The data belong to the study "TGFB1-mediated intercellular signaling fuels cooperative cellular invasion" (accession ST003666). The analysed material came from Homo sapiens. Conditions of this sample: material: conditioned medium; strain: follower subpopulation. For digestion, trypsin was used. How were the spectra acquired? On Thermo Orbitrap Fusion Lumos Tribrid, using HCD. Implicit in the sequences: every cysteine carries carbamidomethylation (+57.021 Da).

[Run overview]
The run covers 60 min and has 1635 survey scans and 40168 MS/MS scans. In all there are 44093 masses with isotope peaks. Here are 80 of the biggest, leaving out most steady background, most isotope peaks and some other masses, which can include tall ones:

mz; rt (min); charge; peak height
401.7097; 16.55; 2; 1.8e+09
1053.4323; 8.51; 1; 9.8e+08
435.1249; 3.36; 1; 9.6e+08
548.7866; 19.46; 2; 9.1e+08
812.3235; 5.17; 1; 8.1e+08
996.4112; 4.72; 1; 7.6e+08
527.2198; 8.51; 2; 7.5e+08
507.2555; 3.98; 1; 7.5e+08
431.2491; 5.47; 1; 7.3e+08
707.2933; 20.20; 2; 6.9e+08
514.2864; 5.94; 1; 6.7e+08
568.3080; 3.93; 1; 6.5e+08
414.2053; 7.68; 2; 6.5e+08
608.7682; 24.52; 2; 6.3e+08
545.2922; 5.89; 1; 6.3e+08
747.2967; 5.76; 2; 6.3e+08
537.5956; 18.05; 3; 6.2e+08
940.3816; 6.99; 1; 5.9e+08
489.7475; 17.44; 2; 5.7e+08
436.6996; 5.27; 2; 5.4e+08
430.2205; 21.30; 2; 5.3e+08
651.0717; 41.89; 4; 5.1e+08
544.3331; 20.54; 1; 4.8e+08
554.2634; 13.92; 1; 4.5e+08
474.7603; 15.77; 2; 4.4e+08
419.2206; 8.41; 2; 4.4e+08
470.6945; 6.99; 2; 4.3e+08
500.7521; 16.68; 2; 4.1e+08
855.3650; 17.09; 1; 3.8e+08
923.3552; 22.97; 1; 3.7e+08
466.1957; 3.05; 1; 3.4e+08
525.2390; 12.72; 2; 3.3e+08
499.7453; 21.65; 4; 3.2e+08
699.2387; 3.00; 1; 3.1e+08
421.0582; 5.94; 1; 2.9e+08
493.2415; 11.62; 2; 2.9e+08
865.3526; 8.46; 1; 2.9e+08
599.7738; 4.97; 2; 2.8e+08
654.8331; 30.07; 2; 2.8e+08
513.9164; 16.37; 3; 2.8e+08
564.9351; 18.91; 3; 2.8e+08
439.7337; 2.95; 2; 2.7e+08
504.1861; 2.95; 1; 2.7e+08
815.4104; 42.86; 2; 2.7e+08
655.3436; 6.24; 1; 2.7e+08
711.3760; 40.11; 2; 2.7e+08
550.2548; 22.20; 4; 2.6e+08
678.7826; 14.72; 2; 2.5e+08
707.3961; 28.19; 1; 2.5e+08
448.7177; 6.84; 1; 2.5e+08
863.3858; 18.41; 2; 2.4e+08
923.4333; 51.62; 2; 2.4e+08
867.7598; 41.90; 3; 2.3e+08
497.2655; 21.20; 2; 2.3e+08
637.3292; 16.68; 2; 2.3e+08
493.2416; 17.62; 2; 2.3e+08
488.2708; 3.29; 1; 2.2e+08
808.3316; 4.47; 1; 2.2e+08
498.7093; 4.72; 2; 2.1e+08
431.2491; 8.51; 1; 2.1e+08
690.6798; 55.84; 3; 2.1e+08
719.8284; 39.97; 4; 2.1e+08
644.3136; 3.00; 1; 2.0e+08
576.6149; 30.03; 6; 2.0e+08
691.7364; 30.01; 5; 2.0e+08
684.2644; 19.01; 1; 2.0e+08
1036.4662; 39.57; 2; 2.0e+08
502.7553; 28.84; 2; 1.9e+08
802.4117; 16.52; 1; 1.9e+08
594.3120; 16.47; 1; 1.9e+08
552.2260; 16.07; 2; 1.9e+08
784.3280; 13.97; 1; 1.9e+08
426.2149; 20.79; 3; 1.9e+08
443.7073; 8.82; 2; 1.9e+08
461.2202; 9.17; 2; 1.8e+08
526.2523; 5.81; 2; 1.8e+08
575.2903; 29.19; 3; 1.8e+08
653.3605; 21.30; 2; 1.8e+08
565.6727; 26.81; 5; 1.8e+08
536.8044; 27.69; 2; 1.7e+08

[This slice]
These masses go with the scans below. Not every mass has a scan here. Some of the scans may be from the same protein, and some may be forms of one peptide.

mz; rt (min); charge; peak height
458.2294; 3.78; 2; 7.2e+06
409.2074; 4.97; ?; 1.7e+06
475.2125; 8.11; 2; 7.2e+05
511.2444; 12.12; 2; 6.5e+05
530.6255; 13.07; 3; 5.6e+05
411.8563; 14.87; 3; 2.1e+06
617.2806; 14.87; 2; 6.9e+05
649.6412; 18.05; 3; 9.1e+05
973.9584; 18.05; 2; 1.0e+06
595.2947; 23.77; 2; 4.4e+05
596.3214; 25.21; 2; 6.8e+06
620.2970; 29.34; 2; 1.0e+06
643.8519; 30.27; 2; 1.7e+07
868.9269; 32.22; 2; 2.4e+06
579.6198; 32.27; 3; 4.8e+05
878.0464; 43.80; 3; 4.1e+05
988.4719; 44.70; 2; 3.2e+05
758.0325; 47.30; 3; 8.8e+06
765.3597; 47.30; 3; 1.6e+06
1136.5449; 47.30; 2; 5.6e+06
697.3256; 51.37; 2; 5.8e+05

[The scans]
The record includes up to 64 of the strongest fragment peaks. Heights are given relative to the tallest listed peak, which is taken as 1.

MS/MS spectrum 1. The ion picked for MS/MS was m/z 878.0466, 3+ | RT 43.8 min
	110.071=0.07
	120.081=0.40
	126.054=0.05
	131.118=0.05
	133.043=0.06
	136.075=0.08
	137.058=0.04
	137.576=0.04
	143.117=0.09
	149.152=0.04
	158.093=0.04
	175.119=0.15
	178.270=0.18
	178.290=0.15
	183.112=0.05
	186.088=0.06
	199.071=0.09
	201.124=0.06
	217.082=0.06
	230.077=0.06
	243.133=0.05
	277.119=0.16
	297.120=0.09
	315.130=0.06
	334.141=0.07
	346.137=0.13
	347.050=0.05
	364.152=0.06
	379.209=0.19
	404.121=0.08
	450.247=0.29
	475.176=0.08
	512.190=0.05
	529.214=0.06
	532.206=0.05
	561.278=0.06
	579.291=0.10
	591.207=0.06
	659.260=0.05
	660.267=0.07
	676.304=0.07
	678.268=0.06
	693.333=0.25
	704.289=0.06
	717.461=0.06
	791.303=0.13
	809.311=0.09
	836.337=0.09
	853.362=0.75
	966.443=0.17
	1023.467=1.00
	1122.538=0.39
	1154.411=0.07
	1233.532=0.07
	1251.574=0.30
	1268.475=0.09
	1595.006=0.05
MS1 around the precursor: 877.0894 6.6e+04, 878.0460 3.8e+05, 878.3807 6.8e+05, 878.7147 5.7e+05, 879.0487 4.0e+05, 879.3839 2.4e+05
Best match: ESFEGQMTEDNIEVGICNEAGFR (confidence 99%)
Identified fragments:
	110.071=0.07 (?)
	120.081=0.40 (imm(F))
	126.054=0.05 (?)
	131.118=0.05 (?)
	133.043=0.06 (imm(C(cam)))
	136.075=0.08 (?)
	137.058=0.04 (?)
	137.576=0.04 (?)
	143.117=0.09 (?)
	149.152=0.04 (?)
	158.093=0.04 (y_1-17)
	175.119=0.15 (y_1)
	178.270=0.18 (?)
	178.290=0.15 (?)
	183.112=0.05 (?)
	186.088=0.06 (internal GQ)
	199.071=0.09 (b_2-18)
	201.124=0.06 (?)
	217.082=0.06 (b_2)
	230.077=0.06 (internal DN)
	243.133=0.05 (internal IE)
	277.119=0.16 (internal FE)
	297.120=0.09 (internal EGQ-18)
	315.130=0.06 (internal EGQ)
	334.141=0.07 (internal FEG)
	346.137=0.13 (b_3-18)
	347.050=0.05 (?)
	364.152=0.06 (b_3)
	379.209=0.19 (y_3)
	404.121=0.08 (internal CNE)
	450.247=0.29 (y_4)
	475.176=0.08 (b_4-18)
	512.190=0.05 (?)
	529.214=0.06 (?)
	532.206=0.05 (b_5-18)
	561.278=0.06 (y_5-18)
	579.291=0.10 (y_5)
	591.207=0.06 (?)
	659.260=0.05 (?)
	660.267=0.07 (b_6-18)
	676.304=0.07 (y_6-17)
	678.268=0.06 (b_6)
	693.333=0.25 (y_6)
	704.289=0.06 (?)
	717.461=0.06 (?)
	791.303=0.13 (b_7-18)
	809.311=0.09 (b_7)
	836.337=0.09 (y_7-17)
	853.362=0.75 (y_7)
	966.443=0.17 (y_8)
	1023.467=1.00 (y_9)
	1122.538=0.39 (y_10)
	1154.411=0.07 (b_10)
	1233.532=0.07 (?)
	1251.574=0.30 (y_11)
	1268.475=0.09 (b_11)
	1595.006=0.05 (?)

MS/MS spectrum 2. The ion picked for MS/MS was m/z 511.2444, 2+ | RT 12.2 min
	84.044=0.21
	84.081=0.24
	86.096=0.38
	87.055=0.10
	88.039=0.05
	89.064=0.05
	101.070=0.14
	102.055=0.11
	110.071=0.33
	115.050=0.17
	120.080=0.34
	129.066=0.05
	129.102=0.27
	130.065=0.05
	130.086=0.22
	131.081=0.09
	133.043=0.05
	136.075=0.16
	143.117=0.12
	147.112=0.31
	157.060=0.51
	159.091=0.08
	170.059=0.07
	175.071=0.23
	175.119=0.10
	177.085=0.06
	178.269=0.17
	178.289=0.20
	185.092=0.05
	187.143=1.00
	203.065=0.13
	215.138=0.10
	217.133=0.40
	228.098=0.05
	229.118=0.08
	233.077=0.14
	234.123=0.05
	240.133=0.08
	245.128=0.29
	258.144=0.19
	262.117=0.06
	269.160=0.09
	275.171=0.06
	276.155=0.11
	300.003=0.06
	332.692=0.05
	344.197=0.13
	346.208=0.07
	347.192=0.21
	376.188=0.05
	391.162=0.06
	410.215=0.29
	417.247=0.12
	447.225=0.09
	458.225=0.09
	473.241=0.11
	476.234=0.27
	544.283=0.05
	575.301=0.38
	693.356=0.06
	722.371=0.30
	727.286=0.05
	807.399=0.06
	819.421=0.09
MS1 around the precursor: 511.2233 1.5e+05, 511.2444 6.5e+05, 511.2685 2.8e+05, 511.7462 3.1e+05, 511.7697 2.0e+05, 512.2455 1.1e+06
Best match: SDPFVEAEK (confidence 99%)
Identified fragments:
	84.044=0.21 (imm(E-18))
	84.081=0.24 (imm(K-17))
	86.096=0.38 (?)
	87.055=0.10 (?)
	88.039=0.05 (imm(D))
	89.064=0.05 (?)
	101.070=0.14 (?)
	102.055=0.11 (imm(E))
	110.071=0.33 (?)
	115.050=0.17 (?)
	120.080=0.34 (imm(F))
	129.066=0.05 (?)
	129.102=0.27 (y_1-18)
	130.065=0.05 (?)
	130.086=0.22 (y_1-17)
	131.081=0.09 (?)
	133.043=0.05 (?)
	136.075=0.16 (?)
	143.117=0.12 (?)
	147.112=0.31 (y_1)
	157.060=0.51 (?)
	159.091=0.08 (?)
	170.059=0.07 (?)
	175.071=0.23 (a_2)
	175.119=0.10 (?)
	177.085=0.06 (?)
	178.269=0.17 (?)
	178.289=0.20 (?)
	185.092=0.05 (?)
	187.143=1.00 (?)
	203.065=0.13 (b_2)
	215.138=0.10 (?)
	217.133=0.40 (?)
	228.098=0.05 (?)
	229.118=0.08 (?)
	233.077=0.14 (?)
	234.123=0.05 (?)
	240.133=0.08 (?)
	245.128=0.29 (?)
	258.144=0.19 (y_2-18)
	262.117=0.06 (?)
	269.160=0.09 (?)
	275.171=0.06 (?)
	276.155=0.11 (y_2)
	300.003=0.06 (?)
	332.692=0.05 (?)
	344.197=0.13 (internal PFV)
	346.208=0.07 (?)
	347.192=0.21 (y_3)
	376.188=0.05 (internal FVE)
	391.162=0.06 (?)
	410.215=0.29 (y_7^2+)
	417.247=0.12 (?)
	447.225=0.09 (internal FVEA)
	458.225=0.09 (y_4-18)
	473.241=0.11 (internal PFVE)
	476.234=0.27 (y_4)
	544.283=0.05 (?)
	575.301=0.38 (y_5)
	693.356=0.06 (?)
	722.371=0.30 (y_6)
	727.286=0.05 (?)
	807.399=0.06 (?)
	819.421=0.09 (y_7)

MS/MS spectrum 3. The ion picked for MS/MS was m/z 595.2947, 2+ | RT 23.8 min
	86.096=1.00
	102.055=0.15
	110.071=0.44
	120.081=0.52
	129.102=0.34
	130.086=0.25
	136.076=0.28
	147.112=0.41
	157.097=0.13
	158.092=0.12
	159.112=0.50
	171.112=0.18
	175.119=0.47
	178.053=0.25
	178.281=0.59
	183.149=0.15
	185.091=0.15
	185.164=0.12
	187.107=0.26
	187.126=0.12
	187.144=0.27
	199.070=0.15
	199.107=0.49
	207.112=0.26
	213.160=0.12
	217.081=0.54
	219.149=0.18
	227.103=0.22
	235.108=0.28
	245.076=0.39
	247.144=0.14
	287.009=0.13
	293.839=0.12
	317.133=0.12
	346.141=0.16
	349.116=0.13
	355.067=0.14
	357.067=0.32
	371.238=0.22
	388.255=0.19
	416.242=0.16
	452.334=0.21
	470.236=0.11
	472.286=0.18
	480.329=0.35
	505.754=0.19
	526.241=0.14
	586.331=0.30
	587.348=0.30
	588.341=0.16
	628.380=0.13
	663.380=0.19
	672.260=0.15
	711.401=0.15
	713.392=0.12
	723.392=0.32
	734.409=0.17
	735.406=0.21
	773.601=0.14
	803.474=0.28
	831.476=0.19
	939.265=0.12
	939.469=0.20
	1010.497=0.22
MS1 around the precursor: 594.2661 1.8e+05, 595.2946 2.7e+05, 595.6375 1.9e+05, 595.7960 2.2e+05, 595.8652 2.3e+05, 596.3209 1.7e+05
Best match: DENPFAQGALK (confidence 99%)
Identified fragments:
	86.096=1.00 (imm(L/I))
	102.055=0.15 (imm(E))
	110.071=0.44 (?)
	120.081=0.52 (imm(F))
	129.102=0.34 (y_1-18)
	130.086=0.25 (y_1-17)
	136.076=0.28 (?)
	147.112=0.41 (y_1)
	157.097=0.13 (?)
	158.092=0.12 (?)
	159.112=0.50 (?)
	171.112=0.18 (?)
	175.119=0.47 (?)
	178.053=0.25 (?)
	178.281=0.59 (?)
	183.149=0.15 (?)
	185.091=0.15 (?)
	185.164=0.12 (?)
	187.107=0.26 (?)
	187.126=0.12 (?)
	187.144=0.27 (?)
	199.070=0.15 (?)
	199.107=0.49 (?)
	207.112=0.26 (?)
	213.160=0.12 (?)
	217.081=0.54 (a_2)
	219.149=0.18 (?)
	227.103=0.22 (?)
	235.108=0.28 (?)
	245.076=0.39 (b_2)
	247.144=0.14 (?)
	287.009=0.13 (?)
	293.839=0.12 (?)
	317.133=0.12 (?)
	346.141=0.16 (?)
	349.116=0.13 (?)
	355.067=0.14 (?)
	357.067=0.32 (?)
	371.238=0.22 (?)
	388.255=0.19 (y_4)
	416.242=0.16 (y_8^2+)
	452.334=0.21 (?)
	470.236=0.11 (?)
	472.286=0.18 (?)
	480.329=0.35 (?)
	505.754=0.19 (?)
	526.241=0.14 (?)
	586.331=0.30 (?)
	587.348=0.30 (y_6)
	588.341=0.16 (?)
	628.380=0.13 (?)
	663.380=0.19 (?)
	672.260=0.15 (?)
	711.401=0.15 (?)
	713.392=0.12 (?)
	723.392=0.32 (?)
	734.409=0.17 (y_7)
	735.406=0.21 (?)
	773.601=0.14 (?)
	803.474=0.28 (?)
	831.476=0.19 (y_8)
	939.265=0.12 (?)
	939.469=0.20 (?)
	1010.497=0.22 (?)

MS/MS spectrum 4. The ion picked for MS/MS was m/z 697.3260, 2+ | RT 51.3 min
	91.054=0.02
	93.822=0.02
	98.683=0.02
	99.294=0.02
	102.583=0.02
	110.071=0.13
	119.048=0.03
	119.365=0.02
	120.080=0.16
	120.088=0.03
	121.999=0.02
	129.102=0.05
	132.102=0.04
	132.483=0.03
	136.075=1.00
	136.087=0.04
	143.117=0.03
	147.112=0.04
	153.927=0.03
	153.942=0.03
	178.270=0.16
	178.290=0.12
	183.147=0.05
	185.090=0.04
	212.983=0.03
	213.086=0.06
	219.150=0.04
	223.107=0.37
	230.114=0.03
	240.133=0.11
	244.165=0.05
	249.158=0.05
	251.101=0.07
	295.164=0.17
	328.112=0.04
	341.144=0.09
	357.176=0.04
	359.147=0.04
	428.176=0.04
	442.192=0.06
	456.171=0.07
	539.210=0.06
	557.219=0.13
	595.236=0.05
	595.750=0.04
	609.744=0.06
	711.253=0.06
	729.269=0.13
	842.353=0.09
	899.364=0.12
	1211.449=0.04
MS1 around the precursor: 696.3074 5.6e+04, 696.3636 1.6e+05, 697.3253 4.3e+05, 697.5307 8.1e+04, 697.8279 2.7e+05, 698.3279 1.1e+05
Best match: DPDQTDGLGLSYL (confidence 99%)
Identified fragments:
	91.054=0.02 (?)
	93.822=0.02 (?)
	98.683=0.02 (?)
	99.294=0.02 (?)
	102.583=0.02 (?)
	110.071=0.13 (?)
	119.048=0.03 (?)
	119.365=0.02 (?)
	120.080=0.16 (?)
	120.088=0.03 (?)
	121.999=0.02 (?)
	129.102=0.05 (?)
	132.102=0.04 (y_1)
	132.483=0.03 (?)
	136.075=1.00 (imm(Y))
	136.087=0.04 (?)
	143.117=0.03 (?)
	147.112=0.04 (?)
	153.927=0.03 (?)
	153.942=0.03 (?)
	178.270=0.16 (?)
	178.290=0.12 (?)
	183.147=0.05 (?)
	185.090=0.04 (a_2)
	212.983=0.03 (?)
	213.086=0.06 (b_2)
	219.150=0.04 (?)
	223.107=0.37 (internal SY-28)
	230.114=0.03 (internal QT)
	240.133=0.11 (?)
	244.165=0.05 (?)
	249.158=0.05 (?)
	251.101=0.07 (internal SY)
	295.164=0.17 (y_2)
	328.112=0.04 (b_3)
	341.144=0.09 (internal PDQ)
	357.176=0.04 (?)
	359.147=0.04 (?)
	428.176=0.04 (a_4)
	442.192=0.06 (internal PDQT)
	456.171=0.07 (b_4)
	539.210=0.06 (b_5-18)
	557.219=0.13 (b_5)
	595.236=0.05 (?)
	595.750=0.04 (?)
	609.744=0.06 (?)
	711.253=0.06 (b_7-18)
	729.269=0.13 (b_7)
	842.353=0.09 (b_8)
	899.364=0.12 (b_9)
	1211.449=0.04 (?)

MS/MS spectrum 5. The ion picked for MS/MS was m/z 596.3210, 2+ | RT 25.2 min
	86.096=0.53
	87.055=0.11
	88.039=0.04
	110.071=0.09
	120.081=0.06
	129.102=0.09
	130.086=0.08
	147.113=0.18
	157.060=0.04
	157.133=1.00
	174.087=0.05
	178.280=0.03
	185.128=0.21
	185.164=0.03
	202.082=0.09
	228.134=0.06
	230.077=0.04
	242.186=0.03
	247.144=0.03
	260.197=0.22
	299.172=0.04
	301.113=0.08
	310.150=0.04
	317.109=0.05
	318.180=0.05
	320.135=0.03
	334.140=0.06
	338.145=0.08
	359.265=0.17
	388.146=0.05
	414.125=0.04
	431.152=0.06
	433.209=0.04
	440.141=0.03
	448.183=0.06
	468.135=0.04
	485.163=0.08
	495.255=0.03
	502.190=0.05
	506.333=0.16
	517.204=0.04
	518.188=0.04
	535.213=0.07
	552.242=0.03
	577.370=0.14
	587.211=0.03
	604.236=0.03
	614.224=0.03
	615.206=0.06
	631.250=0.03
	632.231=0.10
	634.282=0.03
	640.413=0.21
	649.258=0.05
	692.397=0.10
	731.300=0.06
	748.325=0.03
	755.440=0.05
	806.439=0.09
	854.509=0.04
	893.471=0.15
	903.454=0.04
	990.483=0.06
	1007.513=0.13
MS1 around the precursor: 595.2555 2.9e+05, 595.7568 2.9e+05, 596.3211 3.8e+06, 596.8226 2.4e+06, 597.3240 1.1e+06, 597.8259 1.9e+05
Best match: ALNSNDAFVLK (confidence 99%)
Identified fragments:
	86.096=0.53 (imm(L/I))
	87.055=0.11 (imm(N))
	88.039=0.04 (imm(D))
	110.071=0.09 (?)
	120.081=0.06 (imm(F))
	129.102=0.09 (y_1-18)
	130.086=0.08 (y_1-17)
	147.113=0.18 (y_1)
	157.060=0.04 (?)
	157.133=1.00 (a_2)
	174.087=0.05 (internal NS-28)
	178.280=0.03 (?)
	185.128=0.21 (b_2)
	185.164=0.03 (?)
	202.082=0.09 (internal NS)
	228.134=0.06 (internal LN)
	230.077=0.04 (internal ND)
	242.186=0.03 (y_2-18)
	247.144=0.03 (internal FV)
	260.197=0.22 (y_2)
	299.172=0.04 (b_3)
	301.113=0.08 (internal NDA)
	310.150=0.04 (?)
	317.109=0.05 (internal SND)
	318.180=0.05 (internal AFV)
	320.135=0.03 (?)
	334.140=0.06 (internal DAF)
	338.145=0.08 (?)
	359.265=0.17 (y_3)
	388.146=0.05 (internal SNDA)
	414.125=0.04 (?)
	431.152=0.06 (internal NSND)
	433.209=0.04 (internal DAFV)
	440.141=0.03 (?)
	448.183=0.06 (internal NDAF)
	468.135=0.04 (?)
	485.163=0.08 (?)
	495.255=0.03 (y_9-18^2+)
	502.190=0.05 (?)
	506.333=0.16 (y_4)
	517.204=0.04 (?)
	518.188=0.04 (?)
	535.213=0.07 (?)
	552.242=0.03 (?)
	577.370=0.14 (y_5)
	587.211=0.03 (?)
	604.236=0.03 (?)
	614.224=0.03 (?)
	615.206=0.06 (?)
	631.250=0.03 (?)
	632.231=0.10 (?)
	634.282=0.03 (?)
	640.413=0.21 (?)
	649.258=0.05 (?)
	692.397=0.10 (y_6)
	731.300=0.06 (?)
	748.325=0.03 (?)
	755.440=0.05 (?)
	806.439=0.09 (y_7)
	854.509=0.04 (?)
	893.471=0.15 (y_8)
	903.454=0.04 (?)
	990.483=0.06 (y_9-17)
	1007.513=0.13 (y_9)

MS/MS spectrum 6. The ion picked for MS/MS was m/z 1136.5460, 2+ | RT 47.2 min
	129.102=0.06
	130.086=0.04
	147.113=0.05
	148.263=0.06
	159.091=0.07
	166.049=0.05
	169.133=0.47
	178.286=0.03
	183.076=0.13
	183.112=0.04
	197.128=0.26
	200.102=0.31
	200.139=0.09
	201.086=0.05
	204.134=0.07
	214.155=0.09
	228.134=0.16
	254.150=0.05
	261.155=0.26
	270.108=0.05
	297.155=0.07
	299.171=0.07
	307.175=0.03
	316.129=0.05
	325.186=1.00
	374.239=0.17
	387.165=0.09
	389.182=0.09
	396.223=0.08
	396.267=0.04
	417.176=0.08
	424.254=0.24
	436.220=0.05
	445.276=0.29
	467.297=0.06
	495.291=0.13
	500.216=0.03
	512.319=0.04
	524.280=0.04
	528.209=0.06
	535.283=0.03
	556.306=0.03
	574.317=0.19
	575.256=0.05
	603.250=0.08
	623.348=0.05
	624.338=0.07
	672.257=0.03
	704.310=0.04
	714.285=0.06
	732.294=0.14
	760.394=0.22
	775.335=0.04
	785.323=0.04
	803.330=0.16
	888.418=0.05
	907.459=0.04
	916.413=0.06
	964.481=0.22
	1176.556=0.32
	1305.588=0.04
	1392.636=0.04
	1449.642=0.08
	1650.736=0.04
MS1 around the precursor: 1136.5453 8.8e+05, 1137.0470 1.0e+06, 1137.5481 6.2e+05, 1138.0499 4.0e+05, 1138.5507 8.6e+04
Best match: AQPVQVAEGSEPDGFWEALGGK (confidence 99%)
Identified fragments:
	129.102=0.06 (y_1-18)
	130.086=0.04 (y_1-17)
	147.113=0.05 (y_1)
	148.263=0.06 (?)
	159.091=0.07 (imm(W))
	166.049=0.05 (?)
	169.133=0.47 (?)
	178.286=0.03 (?)
	183.076=0.13 (b_2-17)
	183.112=0.04 (?)
	197.128=0.26 (?)
	200.102=0.31 (b_2)
	200.139=0.09 (?)
	201.086=0.05 (?)
	204.134=0.07 (y_2)
	214.155=0.09 (?)
	228.134=0.16 (internal LGG)
	254.150=0.05 (?)
	261.155=0.26 (y_3)
	270.108=0.05 (internal PDG)
	297.155=0.07 (b_3)
	299.171=0.07 (internal QVA)
	307.175=0.03 (?)
	316.129=0.05 (?)
	325.186=1.00 (internal QPV)
	374.239=0.17 (y_4)
	387.165=0.09 (internal WEA)
	389.182=0.09 (?)
	396.223=0.08 (b_4)
	396.267=0.04 (?)
	417.176=0.08 (internal PDGF)
	424.254=0.24 (internal PVQV)
	436.220=0.05 (?)
	445.276=0.29 (y_5)
	467.297=0.06 (?)
	495.291=0.13 (internal PVQVA)
	500.216=0.03 (?)
	512.319=0.04 (?)
	524.280=0.04 (b_5)
	528.209=0.06 (?)
	535.283=0.03 (?)
	556.306=0.03 (y_6-18)
	574.317=0.19 (y_6)
	575.256=0.05 (?)
	603.250=0.08 (internal PDGFW)
	623.348=0.05 (b_6)
	624.338=0.07 (?)
	672.257=0.03 (?)
	704.310=0.04 (?)
	714.285=0.06 (?)
	732.294=0.14 (internal PDGFWE)
	760.394=0.22 (y_7)
	775.335=0.04 (?)
	785.323=0.04 (?)
	803.330=0.16 (?)
	888.418=0.05 (?)
	907.459=0.04 (y_8)
	916.413=0.06 (?)
	964.481=0.22 (y_9)
	1176.556=0.32 (y_11)
	1305.588=0.04 (y_12)
	1392.636=0.04 (y_13)
	1449.642=0.08 (y_14)
	1650.736=0.04 (?)

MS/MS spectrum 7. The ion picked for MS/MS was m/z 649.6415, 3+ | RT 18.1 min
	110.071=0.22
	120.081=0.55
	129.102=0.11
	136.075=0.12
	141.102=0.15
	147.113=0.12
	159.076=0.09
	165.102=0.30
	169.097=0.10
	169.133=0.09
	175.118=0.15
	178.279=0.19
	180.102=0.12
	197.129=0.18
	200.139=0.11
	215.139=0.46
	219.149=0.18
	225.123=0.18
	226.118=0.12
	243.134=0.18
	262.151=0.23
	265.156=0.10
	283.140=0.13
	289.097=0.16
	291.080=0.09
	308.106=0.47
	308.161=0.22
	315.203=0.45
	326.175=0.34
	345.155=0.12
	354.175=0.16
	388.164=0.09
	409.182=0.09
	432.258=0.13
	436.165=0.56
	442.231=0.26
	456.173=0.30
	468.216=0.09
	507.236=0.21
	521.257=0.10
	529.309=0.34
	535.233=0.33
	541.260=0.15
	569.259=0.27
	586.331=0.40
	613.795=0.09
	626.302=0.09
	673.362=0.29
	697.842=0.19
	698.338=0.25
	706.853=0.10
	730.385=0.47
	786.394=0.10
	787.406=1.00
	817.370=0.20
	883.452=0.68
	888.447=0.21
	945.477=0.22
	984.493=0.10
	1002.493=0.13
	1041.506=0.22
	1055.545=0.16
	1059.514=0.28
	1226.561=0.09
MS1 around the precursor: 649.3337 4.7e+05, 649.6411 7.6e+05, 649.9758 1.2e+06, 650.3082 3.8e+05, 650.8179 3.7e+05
Best match: FCQVPAGGAGGGTGGSGPGLSR (confidence 99%)
Identified fragments:
	110.071=0.22 (?)
	120.081=0.55 (imm(F))
	129.102=0.11 (?)
	136.075=0.12 (?)
	141.102=0.15 (internal PA-28)
	147.113=0.12 (?)
	159.076=0.09 (internal GT)
	165.102=0.30 (?)
	169.097=0.10 (internal PA)
	169.133=0.09 (internal VP-28)
	175.118=0.15 (y_1)
	178.279=0.19 (?)
	180.102=0.12 (?)
	197.129=0.18 (internal VP)
	200.139=0.11 (?)
	215.139=0.46 (?)
	219.149=0.18 (?)
	225.123=0.18 (?)
	226.118=0.12 (internal PAG)
	243.134=0.18 (?)
	262.151=0.23 (y_2)
	265.156=0.10 (y_5^2+)
	283.140=0.13 (internal PAGG)
	289.097=0.16 (internal CQ)
	291.080=0.09 (?)
	308.106=0.47 (b_2)
	308.161=0.22 (?)
	315.203=0.45 (?)
	326.175=0.34 (?)
	345.155=0.12 (?)
	354.175=0.16 (internal PAGGA)
	388.164=0.09 (internal CQV)
	409.182=0.09 (?)
	432.258=0.13 (y_4)
	436.165=0.56 (b_3)
	442.231=0.26 (?)
	456.173=0.30 (?)
	468.216=0.09 (?)
	507.236=0.21 (a_4)
	521.257=0.10 (y_13-18^2+)
	529.309=0.34 (y_5)
	535.233=0.33 (b_4)
	541.260=0.15 (?)
	569.259=0.27 (?)
	586.331=0.40 (y_6)
	613.795=0.09 (y_16-18^2+)
	626.302=0.09 (?)
	673.362=0.29 (y_7)
	697.842=0.19 (y_18-18^2+)
	698.338=0.25 (y_18-17^2+)
	706.853=0.10 (y_18^2+)
	730.385=0.47 (y_8)
	786.394=0.10 (?)
	787.406=1.00 (y_9)
	817.370=0.20 (b_8)
	883.452=0.68 (?)
	888.447=0.21 (y_10)
	945.477=0.22 (y_11)
	984.493=0.10 (y_12-18)
	1002.493=0.13 (y_12)
	1041.506=0.22 (y_13-18)
	1055.545=0.16 (?)
	1059.514=0.28 (y_13)
	1226.561=0.09 (?)

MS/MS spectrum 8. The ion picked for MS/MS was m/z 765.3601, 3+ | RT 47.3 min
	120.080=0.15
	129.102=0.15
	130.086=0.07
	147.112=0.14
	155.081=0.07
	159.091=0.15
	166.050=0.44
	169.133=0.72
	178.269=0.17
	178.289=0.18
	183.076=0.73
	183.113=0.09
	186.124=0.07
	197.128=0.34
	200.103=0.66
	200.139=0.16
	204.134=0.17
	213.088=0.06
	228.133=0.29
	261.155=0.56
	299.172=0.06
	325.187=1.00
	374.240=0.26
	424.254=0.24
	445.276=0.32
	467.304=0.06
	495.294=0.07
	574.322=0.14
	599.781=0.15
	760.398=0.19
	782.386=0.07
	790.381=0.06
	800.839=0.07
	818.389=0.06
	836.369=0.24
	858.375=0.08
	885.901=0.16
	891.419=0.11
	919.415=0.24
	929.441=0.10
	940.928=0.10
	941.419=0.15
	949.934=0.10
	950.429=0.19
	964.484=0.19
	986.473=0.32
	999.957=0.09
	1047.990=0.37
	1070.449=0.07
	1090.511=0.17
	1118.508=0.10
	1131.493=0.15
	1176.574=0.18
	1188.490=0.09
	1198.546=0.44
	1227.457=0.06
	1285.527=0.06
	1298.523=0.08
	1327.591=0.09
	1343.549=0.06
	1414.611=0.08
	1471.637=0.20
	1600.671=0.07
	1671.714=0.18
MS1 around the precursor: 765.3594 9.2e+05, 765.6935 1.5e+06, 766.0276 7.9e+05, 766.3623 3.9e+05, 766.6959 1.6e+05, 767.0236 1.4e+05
Compared with scan 6, this peptide measures about 21.98 Da heavier. Shared peaks include that scan's y_1, y_2, y_3, y_4, y_5, y_6, y_7 and y_9. Shifted by that mass: scan 6's y_11 to 1198.546, y_12 to 1327.591, y_13 to 1414.611, y_14 to 1471.637.
Best match: AQPVQVAEGSEPDGFWEALGGK with a sodium ion in place of a proton (+21.982 Da); the site is not settled (confidence 90%)
Identified fragments:
	120.080=0.15 (imm(F))
	129.102=0.15 (y_1-18)
	130.086=0.07 (y_1-17)
	147.112=0.14 (y_1)
	155.081=0.07 (?)
	159.091=0.15 (imm(W))
	166.050=0.44 (?)
	169.133=0.72 (internal PV-28)
	178.269=0.17 (?)
	178.289=0.18 (?)
	183.076=0.73 (b_2-17)
	183.113=0.09 (?)
	186.124=0.07 (y_2-18)
	197.128=0.34 (internal PV)
	200.103=0.66 (b_2)
	200.139=0.16 (internal VQ-28)
	204.134=0.17 (y_2)
	213.088=0.06 (?)
	228.133=0.29 (internal VQ)
	261.155=0.56 (y_3)
	299.172=0.06 (internal QVA)
	325.187=1.00 (internal QPV)
	374.240=0.26 (y_4)
	424.254=0.24 (internal PVQV)
	445.276=0.32 (y_5)
	467.304=0.06 (?)
	495.294=0.07 (internal PVQVA)
	574.322=0.14 (y_6)
	599.781=0.15 (y_11^2+)
	760.398=0.19 (y_7)
	782.386=0.07 (?)
	790.381=0.06 (?)
	800.839=0.07 (y_15^2+)
	818.389=0.06 (?)
	836.369=0.24 (y_16^2+)
	858.375=0.08 (?)
	885.901=0.16 (y_17^2+)
	891.419=0.11 (?)
	919.415=0.24 (?)
	929.441=0.10 (?)
	940.928=0.10 (y_18-18^2+)
	941.419=0.15 (y_18-17^2+)
	949.934=0.10 (y_18^2+)
	950.429=0.19 (y_18^2+ M+1)
	964.484=0.19 (y_9)
	986.473=0.32 (?)
	999.957=0.09 (?)
	1047.990=0.37 (y_20^2+)
	1070.449=0.07 (?)
	1090.511=0.17 (?)
	1118.508=0.10 (?)
	1131.493=0.15 (?)
	1176.574=0.18 (?)
	1188.490=0.09 (?)
	1198.546=0.44 (y_11)
	1227.457=0.06 (?)
	1285.527=0.06 (?)
	1298.523=0.08 (?)
	1327.591=0.09 (y_12)
	1343.549=0.06 (?)
	1414.611=0.08 (y_13)
	1471.637=0.20 (y_14)
	1600.671=0.07 (y_15)
	1671.714=0.18 (y_16)

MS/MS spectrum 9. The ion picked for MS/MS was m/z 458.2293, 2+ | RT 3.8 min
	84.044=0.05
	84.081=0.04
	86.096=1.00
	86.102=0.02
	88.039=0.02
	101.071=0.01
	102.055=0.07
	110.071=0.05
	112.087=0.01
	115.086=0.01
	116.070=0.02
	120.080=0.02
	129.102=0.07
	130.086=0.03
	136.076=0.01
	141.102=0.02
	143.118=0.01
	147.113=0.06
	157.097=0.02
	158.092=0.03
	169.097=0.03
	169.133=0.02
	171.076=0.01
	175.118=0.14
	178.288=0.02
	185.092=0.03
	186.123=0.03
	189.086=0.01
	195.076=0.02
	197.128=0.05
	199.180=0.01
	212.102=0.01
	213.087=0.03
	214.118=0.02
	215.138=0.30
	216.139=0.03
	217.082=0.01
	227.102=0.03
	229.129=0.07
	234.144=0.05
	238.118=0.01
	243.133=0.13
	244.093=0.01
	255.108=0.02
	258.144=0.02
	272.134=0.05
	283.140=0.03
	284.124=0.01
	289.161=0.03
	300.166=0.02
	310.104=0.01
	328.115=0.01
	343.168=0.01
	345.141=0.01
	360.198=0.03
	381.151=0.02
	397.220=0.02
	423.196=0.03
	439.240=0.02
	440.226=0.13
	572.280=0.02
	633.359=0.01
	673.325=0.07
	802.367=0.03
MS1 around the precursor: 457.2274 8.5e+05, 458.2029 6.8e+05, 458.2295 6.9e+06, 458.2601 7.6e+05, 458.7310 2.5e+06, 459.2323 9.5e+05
Best match: IETDPANR (confidence 99%)
Identified fragments:
	84.044=0.05 (imm(E-18))
	84.081=0.04 (?)
	86.096=1.00 (imm(L/I))
	86.102=0.02 (?)
	88.039=0.02 (imm(D))
	101.071=0.01 (?)
	102.055=0.07 (imm(E))
	110.071=0.05 (?)
	112.087=0.01 (imm(R-17))
	115.086=0.01 (?)
	116.070=0.02 (?)
	120.080=0.02 (?)
	129.102=0.07 (?)
	130.086=0.03 (?)
	136.076=0.01 (?)
	141.102=0.02 (internal PA-28)
	143.118=0.01 (?)
	147.113=0.06 (?)
	157.097=0.02 (?)
	158.092=0.03 (y_1-17)
	169.097=0.03 (internal PA)
	169.133=0.02 (?)
	171.076=0.01 (?)
	175.118=0.14 (y_1)
	178.288=0.02 (?)
	185.092=0.03 (internal DP-28)
	186.123=0.03 (?)
	189.086=0.01 (internal TD-28)
	195.076=0.02 (?)
	197.128=0.05 (?)
	199.180=0.01 (?)
	212.102=0.01 (?)
	213.087=0.03 (internal DP)
	214.118=0.02 (?)
	215.138=0.30 (a_2)
	216.139=0.03 (a_2 M+1)
	217.082=0.01 (internal TD)
	227.102=0.03 (?)
	229.129=0.07 (y_4^2+)
	234.144=0.05 (?)
	238.118=0.01 (?)
	243.133=0.13 (b_2)
	244.093=0.01 (?)
	255.108=0.02 (?)
	258.144=0.02 (?)
	272.134=0.05 (y_2-17)
	283.140=0.03 (internal PAN)
	284.124=0.01 (internal DPA)
	289.161=0.03 (y_2)
	300.166=0.02 (?)
	310.104=0.01 (?)
	328.115=0.01 (?)
	343.168=0.01 (y_3-17)
	345.141=0.01 (?)
	360.198=0.03 (y_3)
	381.151=0.02 (?)
	397.220=0.02 (?)
	423.196=0.03 (?)
	439.240=0.02 (y_4-18)
	440.226=0.13 (y_4-17)
	572.280=0.02 (y_5)
	633.359=0.01 (?)
	673.325=0.07 (y_6)
	802.367=0.03 (y_7)

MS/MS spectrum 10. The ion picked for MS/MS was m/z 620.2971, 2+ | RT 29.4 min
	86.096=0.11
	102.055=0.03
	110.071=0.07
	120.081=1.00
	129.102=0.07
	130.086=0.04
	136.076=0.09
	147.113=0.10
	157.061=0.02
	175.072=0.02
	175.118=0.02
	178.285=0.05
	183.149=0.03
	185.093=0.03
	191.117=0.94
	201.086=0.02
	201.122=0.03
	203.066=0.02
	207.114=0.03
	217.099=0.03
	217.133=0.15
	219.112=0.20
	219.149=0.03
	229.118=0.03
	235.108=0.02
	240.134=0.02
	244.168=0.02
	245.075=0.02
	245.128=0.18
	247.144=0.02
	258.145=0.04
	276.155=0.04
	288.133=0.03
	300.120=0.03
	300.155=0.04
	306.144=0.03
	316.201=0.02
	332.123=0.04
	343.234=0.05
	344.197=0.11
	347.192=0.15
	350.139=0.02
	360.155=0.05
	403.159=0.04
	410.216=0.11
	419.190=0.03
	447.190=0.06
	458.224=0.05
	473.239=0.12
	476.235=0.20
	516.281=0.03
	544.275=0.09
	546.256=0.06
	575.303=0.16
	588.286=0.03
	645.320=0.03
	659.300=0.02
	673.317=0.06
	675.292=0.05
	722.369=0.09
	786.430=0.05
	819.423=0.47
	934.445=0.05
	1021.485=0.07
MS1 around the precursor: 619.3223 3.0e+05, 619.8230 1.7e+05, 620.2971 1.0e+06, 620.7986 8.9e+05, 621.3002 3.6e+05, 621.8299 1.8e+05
Compared with scan 2, the neutral mass is about 218.11 Da heavier. Recurring here: scan 2's y_1, y_2, y_3, y_4, y_5, y_6, y_7 and y_7^2+.
Best match: AFSDPFVEAEK (confidence 99%)
Identified fragments:
	86.096=0.11 (?)
	102.055=0.03 (imm(E))
	110.071=0.07 (?)
	120.081=1.00 (imm(F))
	129.102=0.07 (y_1-18)
	130.086=0.04 (y_1-17)
	136.076=0.09 (?)
	147.113=0.10 (y_1)
	157.061=0.02 (?)
	175.072=0.02 (internal SD-28)
	175.118=0.02 (?)
	178.285=0.05 (?)
	183.149=0.03 (?)
	185.093=0.03 (?)
	191.117=0.94 (a_2)
	201.086=0.02 (internal EA)
	201.122=0.03 (internal VE-28)
	203.066=0.02 (internal SD)
	207.114=0.03 (internal FS-28)
	217.099=0.03 (internal FS-18)
	217.133=0.15 (internal PF-28)
	219.112=0.20 (b_2)
	219.149=0.03 (internal FV-28)
	229.118=0.03 (internal VE)
	235.108=0.02 (internal FS)
	240.134=0.02 (?)
	244.168=0.02 (?)
	245.075=0.02 (?)
	245.128=0.18 (internal PF)
	247.144=0.02 (internal FV)
	258.145=0.04 (y_2-18)
	276.155=0.04 (y_2)
	288.133=0.03 (b_3-18)
	300.120=0.03 (internal SDP)
	300.155=0.04 (internal VEA)
	306.144=0.03 (b_3)
	316.201=0.02 (?)
	332.123=0.04 (?)
	343.234=0.05 (?)
	344.197=0.11 (internal PFV)
	347.192=0.15 (y_3)
	350.139=0.02 (?)
	360.155=0.05 (internal DPF)
	403.159=0.04 (b_4-18)
	410.216=0.11 (y_7^2+)
	419.190=0.03 (?)
	447.190=0.06 (internal FSDP)
	458.224=0.05 (y_4-18)
	473.239=0.12 (internal PFVE)
	476.235=0.20 (y_4)
	516.281=0.03 (?)
	544.275=0.09 (internal PFVEA)
	546.256=0.06 (?)
	575.303=0.16 (y_5)
	588.286=0.03 (?)
	645.320=0.03 (?)
	659.300=0.02 (?)
	673.317=0.06 (internal PFVEAE)
	675.292=0.05 (?)
	722.369=0.09 (y_6)
	786.430=0.05 (?)
	819.423=0.47 (y_7)
	934.445=0.05 (y_8)
	1021.485=0.07 (y_9)

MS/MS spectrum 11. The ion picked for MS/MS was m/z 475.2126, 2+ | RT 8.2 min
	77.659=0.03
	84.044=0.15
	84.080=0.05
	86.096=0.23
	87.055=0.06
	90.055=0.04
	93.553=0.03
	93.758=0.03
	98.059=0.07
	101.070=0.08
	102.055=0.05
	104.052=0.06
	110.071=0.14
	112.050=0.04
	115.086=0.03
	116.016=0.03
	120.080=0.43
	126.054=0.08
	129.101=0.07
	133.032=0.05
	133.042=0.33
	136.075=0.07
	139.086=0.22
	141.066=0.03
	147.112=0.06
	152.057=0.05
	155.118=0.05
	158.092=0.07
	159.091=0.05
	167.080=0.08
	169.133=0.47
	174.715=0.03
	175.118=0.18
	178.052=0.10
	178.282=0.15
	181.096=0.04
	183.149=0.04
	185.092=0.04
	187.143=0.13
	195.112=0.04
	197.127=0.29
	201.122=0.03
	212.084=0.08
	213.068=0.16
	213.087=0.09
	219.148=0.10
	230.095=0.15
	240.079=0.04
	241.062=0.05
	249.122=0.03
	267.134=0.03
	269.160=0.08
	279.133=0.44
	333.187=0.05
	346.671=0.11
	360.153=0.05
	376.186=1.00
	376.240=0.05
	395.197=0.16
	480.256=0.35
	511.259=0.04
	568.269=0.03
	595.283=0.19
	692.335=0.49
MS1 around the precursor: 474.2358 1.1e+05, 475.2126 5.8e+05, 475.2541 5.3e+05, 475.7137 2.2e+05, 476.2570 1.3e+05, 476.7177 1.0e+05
Best match: CPPDFTGR (confidence 99%)
Identified fragments:
	77.659=0.03 (?)
	84.044=0.15 (?)
	84.080=0.05 (?)
	86.096=0.23 (?)
	87.055=0.06 (?)
	90.055=0.04 (?)
	93.553=0.03 (?)
	93.758=0.03 (?)
	98.059=0.07 (?)
	101.070=0.08 (?)
	102.055=0.05 (?)
	104.052=0.06 (?)
	110.071=0.14 (?)
	112.050=0.04 (?)
	115.086=0.03 (?)
	116.016=0.03 (?)
	120.080=0.43 (imm(F))
	126.054=0.08 (?)
	129.101=0.07 (?)
	133.032=0.05 (?)
	133.042=0.33 (a_1)
	136.075=0.07 (?)
	139.086=0.22 (?)
	141.066=0.03 (?)
	147.112=0.06 (?)
	152.057=0.05 (?)
	155.118=0.05 (?)
	158.092=0.07 (y_1-17)
	159.091=0.05 (?)
	167.080=0.08 (?)
	169.133=0.47 (?)
	174.715=0.03 (?)
	175.118=0.18 (y_1)
	178.052=0.10 (?)
	178.282=0.15 (?)
	181.096=0.04 (?)
	183.149=0.04 (?)
	185.092=0.04 (?)
	187.143=0.13 (?)
	195.112=0.04 (?)
	197.127=0.29 (?)
	201.122=0.03 (?)
	212.084=0.08 (?)
	213.068=0.16 (?)
	213.087=0.09 (?)
	219.148=0.10 (?)
	230.095=0.15 (a_2)
	240.079=0.04 (b_2-18)
	241.062=0.05 (?)
	249.122=0.03 (?)
	267.134=0.03 (?)
	269.160=0.08 (?)
	279.133=0.44 (?)
	333.187=0.05 (y_3)
	346.671=0.11 (y_6^2+)
	360.153=0.05 (internal PDF)
	376.186=1.00 (?)
	376.240=0.05 (?)
	395.197=0.16 (y_7^2+)
	480.256=0.35 (y_4)
	511.259=0.04 (?)
	568.269=0.03 (?)
	595.283=0.19 (y_5)
	692.335=0.49 (y_6)

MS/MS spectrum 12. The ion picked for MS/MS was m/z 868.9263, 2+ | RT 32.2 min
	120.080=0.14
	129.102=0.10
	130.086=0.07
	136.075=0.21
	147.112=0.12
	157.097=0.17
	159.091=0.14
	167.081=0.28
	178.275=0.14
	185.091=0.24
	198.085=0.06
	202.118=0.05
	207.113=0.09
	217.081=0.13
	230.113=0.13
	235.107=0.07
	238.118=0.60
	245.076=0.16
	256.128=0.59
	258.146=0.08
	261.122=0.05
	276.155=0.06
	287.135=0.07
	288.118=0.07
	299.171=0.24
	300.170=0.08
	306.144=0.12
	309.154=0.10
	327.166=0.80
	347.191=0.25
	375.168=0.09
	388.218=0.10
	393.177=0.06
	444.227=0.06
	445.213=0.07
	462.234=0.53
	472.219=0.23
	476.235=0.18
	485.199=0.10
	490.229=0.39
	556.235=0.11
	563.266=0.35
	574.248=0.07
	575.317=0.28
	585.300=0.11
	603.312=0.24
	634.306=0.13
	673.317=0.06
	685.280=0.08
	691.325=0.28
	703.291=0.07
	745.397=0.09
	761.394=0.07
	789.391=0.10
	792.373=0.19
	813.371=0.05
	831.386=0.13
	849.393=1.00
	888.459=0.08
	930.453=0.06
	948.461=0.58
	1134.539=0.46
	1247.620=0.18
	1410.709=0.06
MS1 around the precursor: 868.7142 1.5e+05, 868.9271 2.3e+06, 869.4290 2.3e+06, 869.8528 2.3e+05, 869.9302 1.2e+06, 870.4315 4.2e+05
Best match: PSAAYLWVGTGASEAEK (confidence 99%)
Identified fragments:
	120.080=0.14 (?)
	129.102=0.10 (y_1-18)
	130.086=0.07 (y_1-17)
	136.075=0.21 (imm(Y))
	147.112=0.12 (y_1)
	157.097=0.17 (a_2)
	159.091=0.14 (imm(W))
	167.081=0.28 (b_2-18)
	178.275=0.14 (?)
	185.091=0.24 (b_2)
	198.085=0.06 (?)
	202.118=0.05 (?)
	207.113=0.09 (internal AY-28)
	217.081=0.13 (internal SE)
	230.113=0.13 (internal SAA)
	235.107=0.07 (internal AY)
	238.118=0.60 (b_3-18)
	245.076=0.16 (?)
	256.128=0.59 (b_3)
	258.146=0.08 (y_2-18)
	261.122=0.05 (?)
	276.155=0.06 (y_2)
	287.135=0.07 (internal GTGA)
	288.118=0.07 (internal ASE)
	299.171=0.24 (a_4)
	300.170=0.08 (internal LW)
	306.144=0.12 (internal AAY)
	309.154=0.10 (b_4-18)
	327.166=0.80 (b_4)
	347.191=0.25 (y_3)
	375.168=0.09 (?)
	388.218=0.10 (?)
	393.177=0.06 (internal SAAY)
	444.227=0.06 (internal WVGT)
	445.213=0.07 (?)
	462.234=0.53 (a_5)
	472.219=0.23 (b_5-18)
	476.235=0.18 (y_4)
	485.199=0.10 (?)
	490.229=0.39 (b_5)
	556.235=0.11 (?)
	563.266=0.35 (y_5)
	574.248=0.07 (?)
	575.317=0.28 (a_6)
	585.300=0.11 (b_6-18)
	603.312=0.24 (b_6)
	634.306=0.13 (y_6)
	673.317=0.06 (y_7-18)
	685.280=0.08 (?)
	691.325=0.28 (y_7)
	703.291=0.07 (?)
	745.397=0.09 (?)
	761.394=0.07 (a_7)
	789.391=0.10 (b_7)
	792.373=0.19 (y_8)
	813.371=0.05 (?)
	831.386=0.13 (y_9-18)
	849.393=1.00 (y_9)
	888.459=0.08 (b_8)
	930.453=0.06 (y_10-18)
	948.461=0.58 (y_10)
	1134.539=0.46 (y_11)
	1247.620=0.18 (y_12)
	1410.709=0.06 (?)

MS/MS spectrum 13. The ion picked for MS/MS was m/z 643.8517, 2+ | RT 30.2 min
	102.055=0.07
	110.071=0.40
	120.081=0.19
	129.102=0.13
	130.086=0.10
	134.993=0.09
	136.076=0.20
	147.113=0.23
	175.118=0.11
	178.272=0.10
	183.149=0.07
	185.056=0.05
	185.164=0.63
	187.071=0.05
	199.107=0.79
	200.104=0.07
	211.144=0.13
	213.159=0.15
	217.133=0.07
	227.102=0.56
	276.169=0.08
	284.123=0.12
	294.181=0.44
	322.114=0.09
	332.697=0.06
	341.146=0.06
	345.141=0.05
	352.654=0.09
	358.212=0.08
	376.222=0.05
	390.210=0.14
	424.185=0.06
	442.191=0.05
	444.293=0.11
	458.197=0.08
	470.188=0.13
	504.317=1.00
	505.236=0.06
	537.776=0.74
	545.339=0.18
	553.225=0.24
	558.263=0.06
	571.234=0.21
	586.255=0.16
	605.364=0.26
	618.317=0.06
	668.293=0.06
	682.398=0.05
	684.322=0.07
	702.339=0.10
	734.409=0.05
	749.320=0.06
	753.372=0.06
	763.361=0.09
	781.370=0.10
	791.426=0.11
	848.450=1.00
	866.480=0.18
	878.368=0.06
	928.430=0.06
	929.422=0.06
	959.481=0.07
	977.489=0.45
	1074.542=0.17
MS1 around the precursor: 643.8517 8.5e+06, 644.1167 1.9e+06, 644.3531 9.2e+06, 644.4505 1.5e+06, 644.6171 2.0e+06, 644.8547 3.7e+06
Best match: VLPEGGETPLFK (confidence 95%)
Identified fragments:
	102.055=0.07 (imm(E))
	110.071=0.40 (?)
	120.081=0.19 (imm(F))
	129.102=0.13 (y_1-18)
	130.086=0.10 (y_1-17)
	134.993=0.09 (?)
	136.076=0.20 (?)
	147.113=0.23 (y_1)
	175.118=0.11 (?)
	178.272=0.10 (?)
	183.149=0.07 (internal LP-28)
	185.056=0.05 (?)
	185.164=0.63 (a_2)
	187.071=0.05 (internal EG)
	199.107=0.79 (internal TP)
	200.104=0.07 (?)
	211.144=0.13 (internal LP)
	213.159=0.15 (b_2)
	217.133=0.07 (?)
	227.102=0.56 (internal PE)
	276.169=0.08 (y_2-18)
	284.123=0.12 (internal PEG)
	294.181=0.44 (y_2)
	322.114=0.09 (?)
	332.697=0.06 (?)
	341.146=0.06 (internal PEGG)
	345.141=0.05 (internal GGET)
	352.654=0.09 (?)
	358.212=0.08 (internal PLF)
	376.222=0.05 (?)
	390.210=0.14 (?)
	424.185=0.06 (?)
	442.191=0.05 (?)
	444.293=0.11 (?)
	458.197=0.08 (?)
	470.188=0.13 (internal PEGGE)
	504.317=1.00 (y_4)
	505.236=0.06 (?)
	537.776=0.74 (y_10^2+)
	545.339=0.18 (?)
	553.225=0.24 (?)
	558.263=0.06 (?)
	571.234=0.21 (internal PEGGET)
	586.255=0.16 (?)
	605.364=0.26 (y_5)
	618.317=0.06 (?)
	668.293=0.06 (?)
	682.398=0.05 (?)
	684.322=0.07 (?)
	702.339=0.10 (?)
	734.409=0.05 (y_6)
	749.320=0.06 (?)
	753.372=0.06 (?)
	763.361=0.09 (?)
	781.370=0.10 (?)
	791.426=0.11 (y_7)
	848.450=1.00 (y_8)
	866.480=0.18 (?)
	878.368=0.06 (?)
	928.430=0.06 (?)
	929.422=0.06 (?)
	959.481=0.07 (y_9-18)
	977.489=0.45 (y_9)
	1074.542=0.17 (y_10)

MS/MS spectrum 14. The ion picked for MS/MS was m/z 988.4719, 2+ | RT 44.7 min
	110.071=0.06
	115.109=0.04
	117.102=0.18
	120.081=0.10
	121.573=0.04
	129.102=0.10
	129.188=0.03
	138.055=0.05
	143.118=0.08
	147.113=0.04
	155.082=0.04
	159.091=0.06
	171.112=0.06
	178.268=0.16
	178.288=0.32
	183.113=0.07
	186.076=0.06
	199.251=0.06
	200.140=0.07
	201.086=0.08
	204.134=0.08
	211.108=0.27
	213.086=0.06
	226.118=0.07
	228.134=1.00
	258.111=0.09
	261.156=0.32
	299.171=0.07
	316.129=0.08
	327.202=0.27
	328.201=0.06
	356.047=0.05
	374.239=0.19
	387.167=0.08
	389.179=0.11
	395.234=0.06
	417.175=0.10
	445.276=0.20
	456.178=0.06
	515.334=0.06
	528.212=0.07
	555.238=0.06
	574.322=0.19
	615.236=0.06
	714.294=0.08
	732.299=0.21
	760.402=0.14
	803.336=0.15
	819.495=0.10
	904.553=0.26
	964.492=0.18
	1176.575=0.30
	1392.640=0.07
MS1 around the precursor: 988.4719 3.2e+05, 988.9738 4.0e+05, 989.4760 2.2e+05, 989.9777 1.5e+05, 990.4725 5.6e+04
Relative to scan 6, this peptide measures about 296.15 Da lighter. Shared peaks include scan 6's y_3, y_4, y_5, y_6, y_7, y_9, y_11 and y_13. Moved by the same mass: that scan's b_5 to 228.134 (b_2 here), b_6 to 327.202 (b_3 here).
Best match: VQVAEGSEPDGFWEALGGK (confidence 99%)
Identified fragments:
	110.071=0.06 (?)
	115.109=0.04 (?)
	117.102=0.18 (?)
	120.081=0.10 (imm(F))
	121.573=0.04 (?)
	129.102=0.10 (y_1-18)
	129.188=0.03 (?)
	138.055=0.05 (?)
	143.118=0.08 (internal VA-28)
	147.113=0.04 (y_1)
	155.082=0.04 (?)
	159.091=0.06 (imm(W))
	171.112=0.06 (internal VA)
	178.268=0.16 (?)
	178.288=0.32 (?)
	183.113=0.07 (?)
	186.076=0.06 (?)
	199.251=0.06 (?)
	200.140=0.07 (a_2)
	201.086=0.08 (internal AE)
	204.134=0.08 (y_2)
	211.108=0.27 (b_2-17)
	213.086=0.06 (internal PD)
	226.118=0.07 (?)
	228.134=1.00 (b_2)
	258.111=0.09 (internal AEG)
	261.156=0.32 (y_3)
	299.171=0.07 (internal QVA)
	316.129=0.08 (internal WE)
	327.202=0.27 (b_3)
	328.201=0.06 (?)
	356.047=0.05 (?)
	374.239=0.19 (y_4)
	387.167=0.08 (internal WEA)
	389.179=0.11 (?)
	395.234=0.06 (?)
	417.175=0.10 (internal PDGF)
	445.276=0.20 (y_5)
	456.178=0.06 (?)
	515.334=0.06 (?)
	528.212=0.07 (?)
	555.238=0.06 (?)
	574.322=0.19 (y_6)
	615.236=0.06 (?)
	714.294=0.08 (?)
	732.299=0.21 (internal PDGFWE)
	760.402=0.14 (y_7)
	803.336=0.15 (?)
	819.495=0.10 (?)
	904.553=0.26 (?)
	964.492=0.18 (y_9)
	1176.575=0.30 (y_11)
	1392.640=0.07 (y_13)

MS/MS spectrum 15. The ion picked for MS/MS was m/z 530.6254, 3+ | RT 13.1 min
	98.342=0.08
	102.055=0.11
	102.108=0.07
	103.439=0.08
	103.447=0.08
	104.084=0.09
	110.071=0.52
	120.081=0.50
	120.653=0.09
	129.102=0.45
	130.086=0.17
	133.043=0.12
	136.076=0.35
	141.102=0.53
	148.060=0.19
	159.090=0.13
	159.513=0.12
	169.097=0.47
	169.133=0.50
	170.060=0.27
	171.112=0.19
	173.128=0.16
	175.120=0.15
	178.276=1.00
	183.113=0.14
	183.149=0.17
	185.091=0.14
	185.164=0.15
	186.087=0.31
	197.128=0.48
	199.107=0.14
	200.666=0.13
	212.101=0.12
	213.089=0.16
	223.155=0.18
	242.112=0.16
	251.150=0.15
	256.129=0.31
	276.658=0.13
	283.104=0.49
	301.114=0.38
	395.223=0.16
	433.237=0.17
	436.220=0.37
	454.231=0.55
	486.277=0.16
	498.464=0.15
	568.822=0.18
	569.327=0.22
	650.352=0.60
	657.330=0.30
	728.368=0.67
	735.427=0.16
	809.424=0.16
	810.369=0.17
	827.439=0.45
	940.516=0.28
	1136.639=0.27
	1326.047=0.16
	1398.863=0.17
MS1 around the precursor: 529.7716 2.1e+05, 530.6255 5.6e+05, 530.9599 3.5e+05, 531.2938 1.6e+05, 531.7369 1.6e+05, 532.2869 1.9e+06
Best match: PASPTPVIVASHTANK (confidence 99%)
Identified fragments:
	98.342=0.08 (?)
	102.055=0.11 (?)
	102.108=0.07 (?)
	103.439=0.08 (?)
	103.447=0.08 (?)
	104.084=0.09 (?)
	110.071=0.52 (imm(H))
	120.081=0.50 (?)
	120.653=0.09 (?)
	129.102=0.45 (y_1-18)
	130.086=0.17 (y_1-17)
	133.043=0.12 (?)
	136.076=0.35 (?)
	141.102=0.53 (a_2)
	148.060=0.19 (?)
	159.090=0.13 (?)
	159.513=0.12 (?)
	169.097=0.47 (b_2)
	169.133=0.50 (?)
	170.060=0.27 (?)
	171.112=0.19 (?)
	173.128=0.16 (?)
	175.120=0.15 (?)
	178.276=1.00 (?)
	183.113=0.14 (?)
	183.149=0.17 (?)
	185.091=0.14 (?)
	185.164=0.15 (?)
	186.087=0.31 (?)
	197.128=0.48 (?)
	199.107=0.14 (?)
	200.666=0.13 (?)
	212.101=0.12 (?)
	213.089=0.16 (?)
	223.155=0.18 (?)
	242.112=0.16 (?)
	251.150=0.15 (?)
	256.129=0.31 (b_3)
	276.658=0.13 (?)
	283.104=0.49 (?)
	301.114=0.38 (?)
	395.223=0.16 (?)
	433.237=0.17 (y_4)
	436.220=0.37 (b_5-18)
	454.231=0.55 (b_5)
	486.277=0.16 (?)
	498.464=0.15 (?)
	568.822=0.18 (y_11^2+)
	569.327=0.22 (y_11^2+ M+1)
	650.352=0.60 (b_7)
	657.330=0.30 (y_6)
	728.368=0.67 (y_7)
	735.427=0.16 (?)
	809.424=0.16 (y_8-18)
	810.369=0.17 (?)
	827.439=0.45 (y_8)
	940.516=0.28 (y_9)
	1136.639=0.27 (y_11)
	1326.047=0.16 (?)
	1398.863=0.17 (?)

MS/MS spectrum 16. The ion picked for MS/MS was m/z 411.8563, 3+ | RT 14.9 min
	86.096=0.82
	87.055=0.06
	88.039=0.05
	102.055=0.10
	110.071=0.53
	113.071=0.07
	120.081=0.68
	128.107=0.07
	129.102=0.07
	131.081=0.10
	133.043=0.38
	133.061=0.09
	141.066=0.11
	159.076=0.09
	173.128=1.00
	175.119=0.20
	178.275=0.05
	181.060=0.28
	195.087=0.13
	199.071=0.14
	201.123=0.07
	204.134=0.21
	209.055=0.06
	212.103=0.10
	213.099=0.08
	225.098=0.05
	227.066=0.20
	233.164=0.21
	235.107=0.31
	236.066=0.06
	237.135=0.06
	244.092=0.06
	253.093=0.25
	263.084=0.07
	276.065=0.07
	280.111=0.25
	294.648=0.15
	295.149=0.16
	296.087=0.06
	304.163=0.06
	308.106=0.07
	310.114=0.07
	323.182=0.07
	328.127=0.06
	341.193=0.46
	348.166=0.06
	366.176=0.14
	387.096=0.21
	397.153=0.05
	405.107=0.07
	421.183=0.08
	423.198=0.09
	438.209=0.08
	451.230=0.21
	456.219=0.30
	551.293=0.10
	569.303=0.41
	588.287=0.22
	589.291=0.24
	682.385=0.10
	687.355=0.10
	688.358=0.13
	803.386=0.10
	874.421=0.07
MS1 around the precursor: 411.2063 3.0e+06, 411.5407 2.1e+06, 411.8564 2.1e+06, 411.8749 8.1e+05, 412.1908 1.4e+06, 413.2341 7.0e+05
Best match: EDCFILDHGK (confidence 99%)
Identified fragments:
	86.096=0.82 (imm(L/I))
	87.055=0.06 (?)
	88.039=0.05 (imm(D))
	102.055=0.10 (a_1)
	110.071=0.53 (imm(H))
	113.071=0.07 (?)
	120.081=0.68 (imm(F))
	128.107=0.07 (?)
	129.102=0.07 (y_1-18)
	131.081=0.10 (?)
	133.043=0.38 (imm(C(cam)))
	133.061=0.09 (?)
	141.066=0.11 (?)
	159.076=0.09 (?)
	173.128=1.00 (?)
	175.119=0.20 (?)
	178.275=0.05 (?)
	181.060=0.28 (?)
	195.087=0.13 (?)
	199.071=0.14 (?)
	201.123=0.07 (?)
	204.134=0.21 (y_2)
	209.055=0.06 (?)
	212.103=0.10 (?)
	213.099=0.08 (?)
	225.098=0.05 (?)
	227.066=0.20 (b_2-18)
	233.164=0.21 (?)
	235.107=0.31 (?)
	236.066=0.06 (?)
	237.135=0.06 (?)
	244.092=0.06 (?)
	253.093=0.25 (?)
	263.084=0.07 (?)
	276.065=0.07 (?)
	280.111=0.25 (?)
	294.648=0.15 (?)
	295.149=0.16 (?)
	296.087=0.06 (?)
	304.163=0.06 (?)
	308.106=0.07 (?)
	310.114=0.07 (internal DHG)
	323.182=0.07 (y_3-18)
	328.127=0.06 (?)
	341.193=0.46 (y_3)
	348.166=0.06 (?)
	366.176=0.14 (internal LDH)
	387.096=0.21 (b_3-18)
	397.153=0.05 (?)
	405.107=0.07 (b_3)
	421.183=0.08 (?)
	423.198=0.09 (internal LDHG)
	438.209=0.08 (y_4-18)
	451.230=0.21 (?)
	456.219=0.30 (y_4)
	551.293=0.10 (y_5-18)
	569.303=0.41 (y_5)
	588.287=0.22 (?)
	589.291=0.24 (?)
	682.385=0.10 (y_6)
	687.355=0.10 (?)
	688.358=0.13 (?)
	803.386=0.10 (?)
	874.421=0.07 (?)

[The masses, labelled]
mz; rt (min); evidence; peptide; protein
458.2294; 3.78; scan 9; IETDPANR; GSN
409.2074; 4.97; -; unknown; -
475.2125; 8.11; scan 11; CPPDFTGR; LTBP3
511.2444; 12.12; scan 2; SDPFVEAEK; HSPA4
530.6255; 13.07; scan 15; PASPTPVIVASHTANK; COPB2
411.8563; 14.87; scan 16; EDCFILDHGK; GSN
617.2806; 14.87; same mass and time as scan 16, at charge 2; EDCFILDHGK; GSN
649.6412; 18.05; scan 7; FCQVPAGGAGGGTGGSGPGLSR; LTBP3
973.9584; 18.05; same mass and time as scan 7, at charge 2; FCQVPAGGAGGGTGGSGPGLSR; LTBP3
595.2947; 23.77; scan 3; DENPFAQGALK; GSN
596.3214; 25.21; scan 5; ALNSNDAFVLK; GSN
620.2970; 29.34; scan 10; AFSDPFVEAEK; HSPA4
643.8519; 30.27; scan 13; VLPEGGETPLFK; GSN (or a close relative)
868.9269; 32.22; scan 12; PSAAYLWVGTGASEAEK; GSN
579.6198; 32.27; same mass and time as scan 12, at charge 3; PSAAYLWVGTGASEAEK; GSN
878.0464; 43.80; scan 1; ESFEGQMTEDNIEVGICNEAGFR; PSMA2
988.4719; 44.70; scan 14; VQVAEGSEPDGFWEALGGK; GSN
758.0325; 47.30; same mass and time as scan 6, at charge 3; AQPVQVAEGSEPDGFWEALGGK; GSN
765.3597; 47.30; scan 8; AQPVQVAEGSEPDGFWEALGGK with a sodium ion in place of a proton (+21.982 Da) (unlocalised); GSN
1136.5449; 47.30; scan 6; AQPVQVAEGSEPDGFWEALGGK; GSN
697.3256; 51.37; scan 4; DPDQTDGLGLSYL; GSN

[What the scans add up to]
- Scans 2 and 10: 2 peptides of Heat shock 70 kDa protein 4 (HSPA4, P34932). These scans cover residues 74-84 of its 840 residues.
- Scans 3, 4, 5, 6, 8, 9, 12, 13, 14 and 16: 9 peptides of Gelsolin (GSN, P06396). These scans cover residues 317-327, 329-338, 379-390, 398-410, 587-597, 599-615, 627-648 and 731-738 of its 782 residues. 1 of the peptides could also come from a close relative.
- Scans 7 and 11: 2 peptides of Latent-transforming growth factor beta-binding protein 3 (LTBP3, Q9NS15). These scans cover residues 131-160 of its 1303 residues.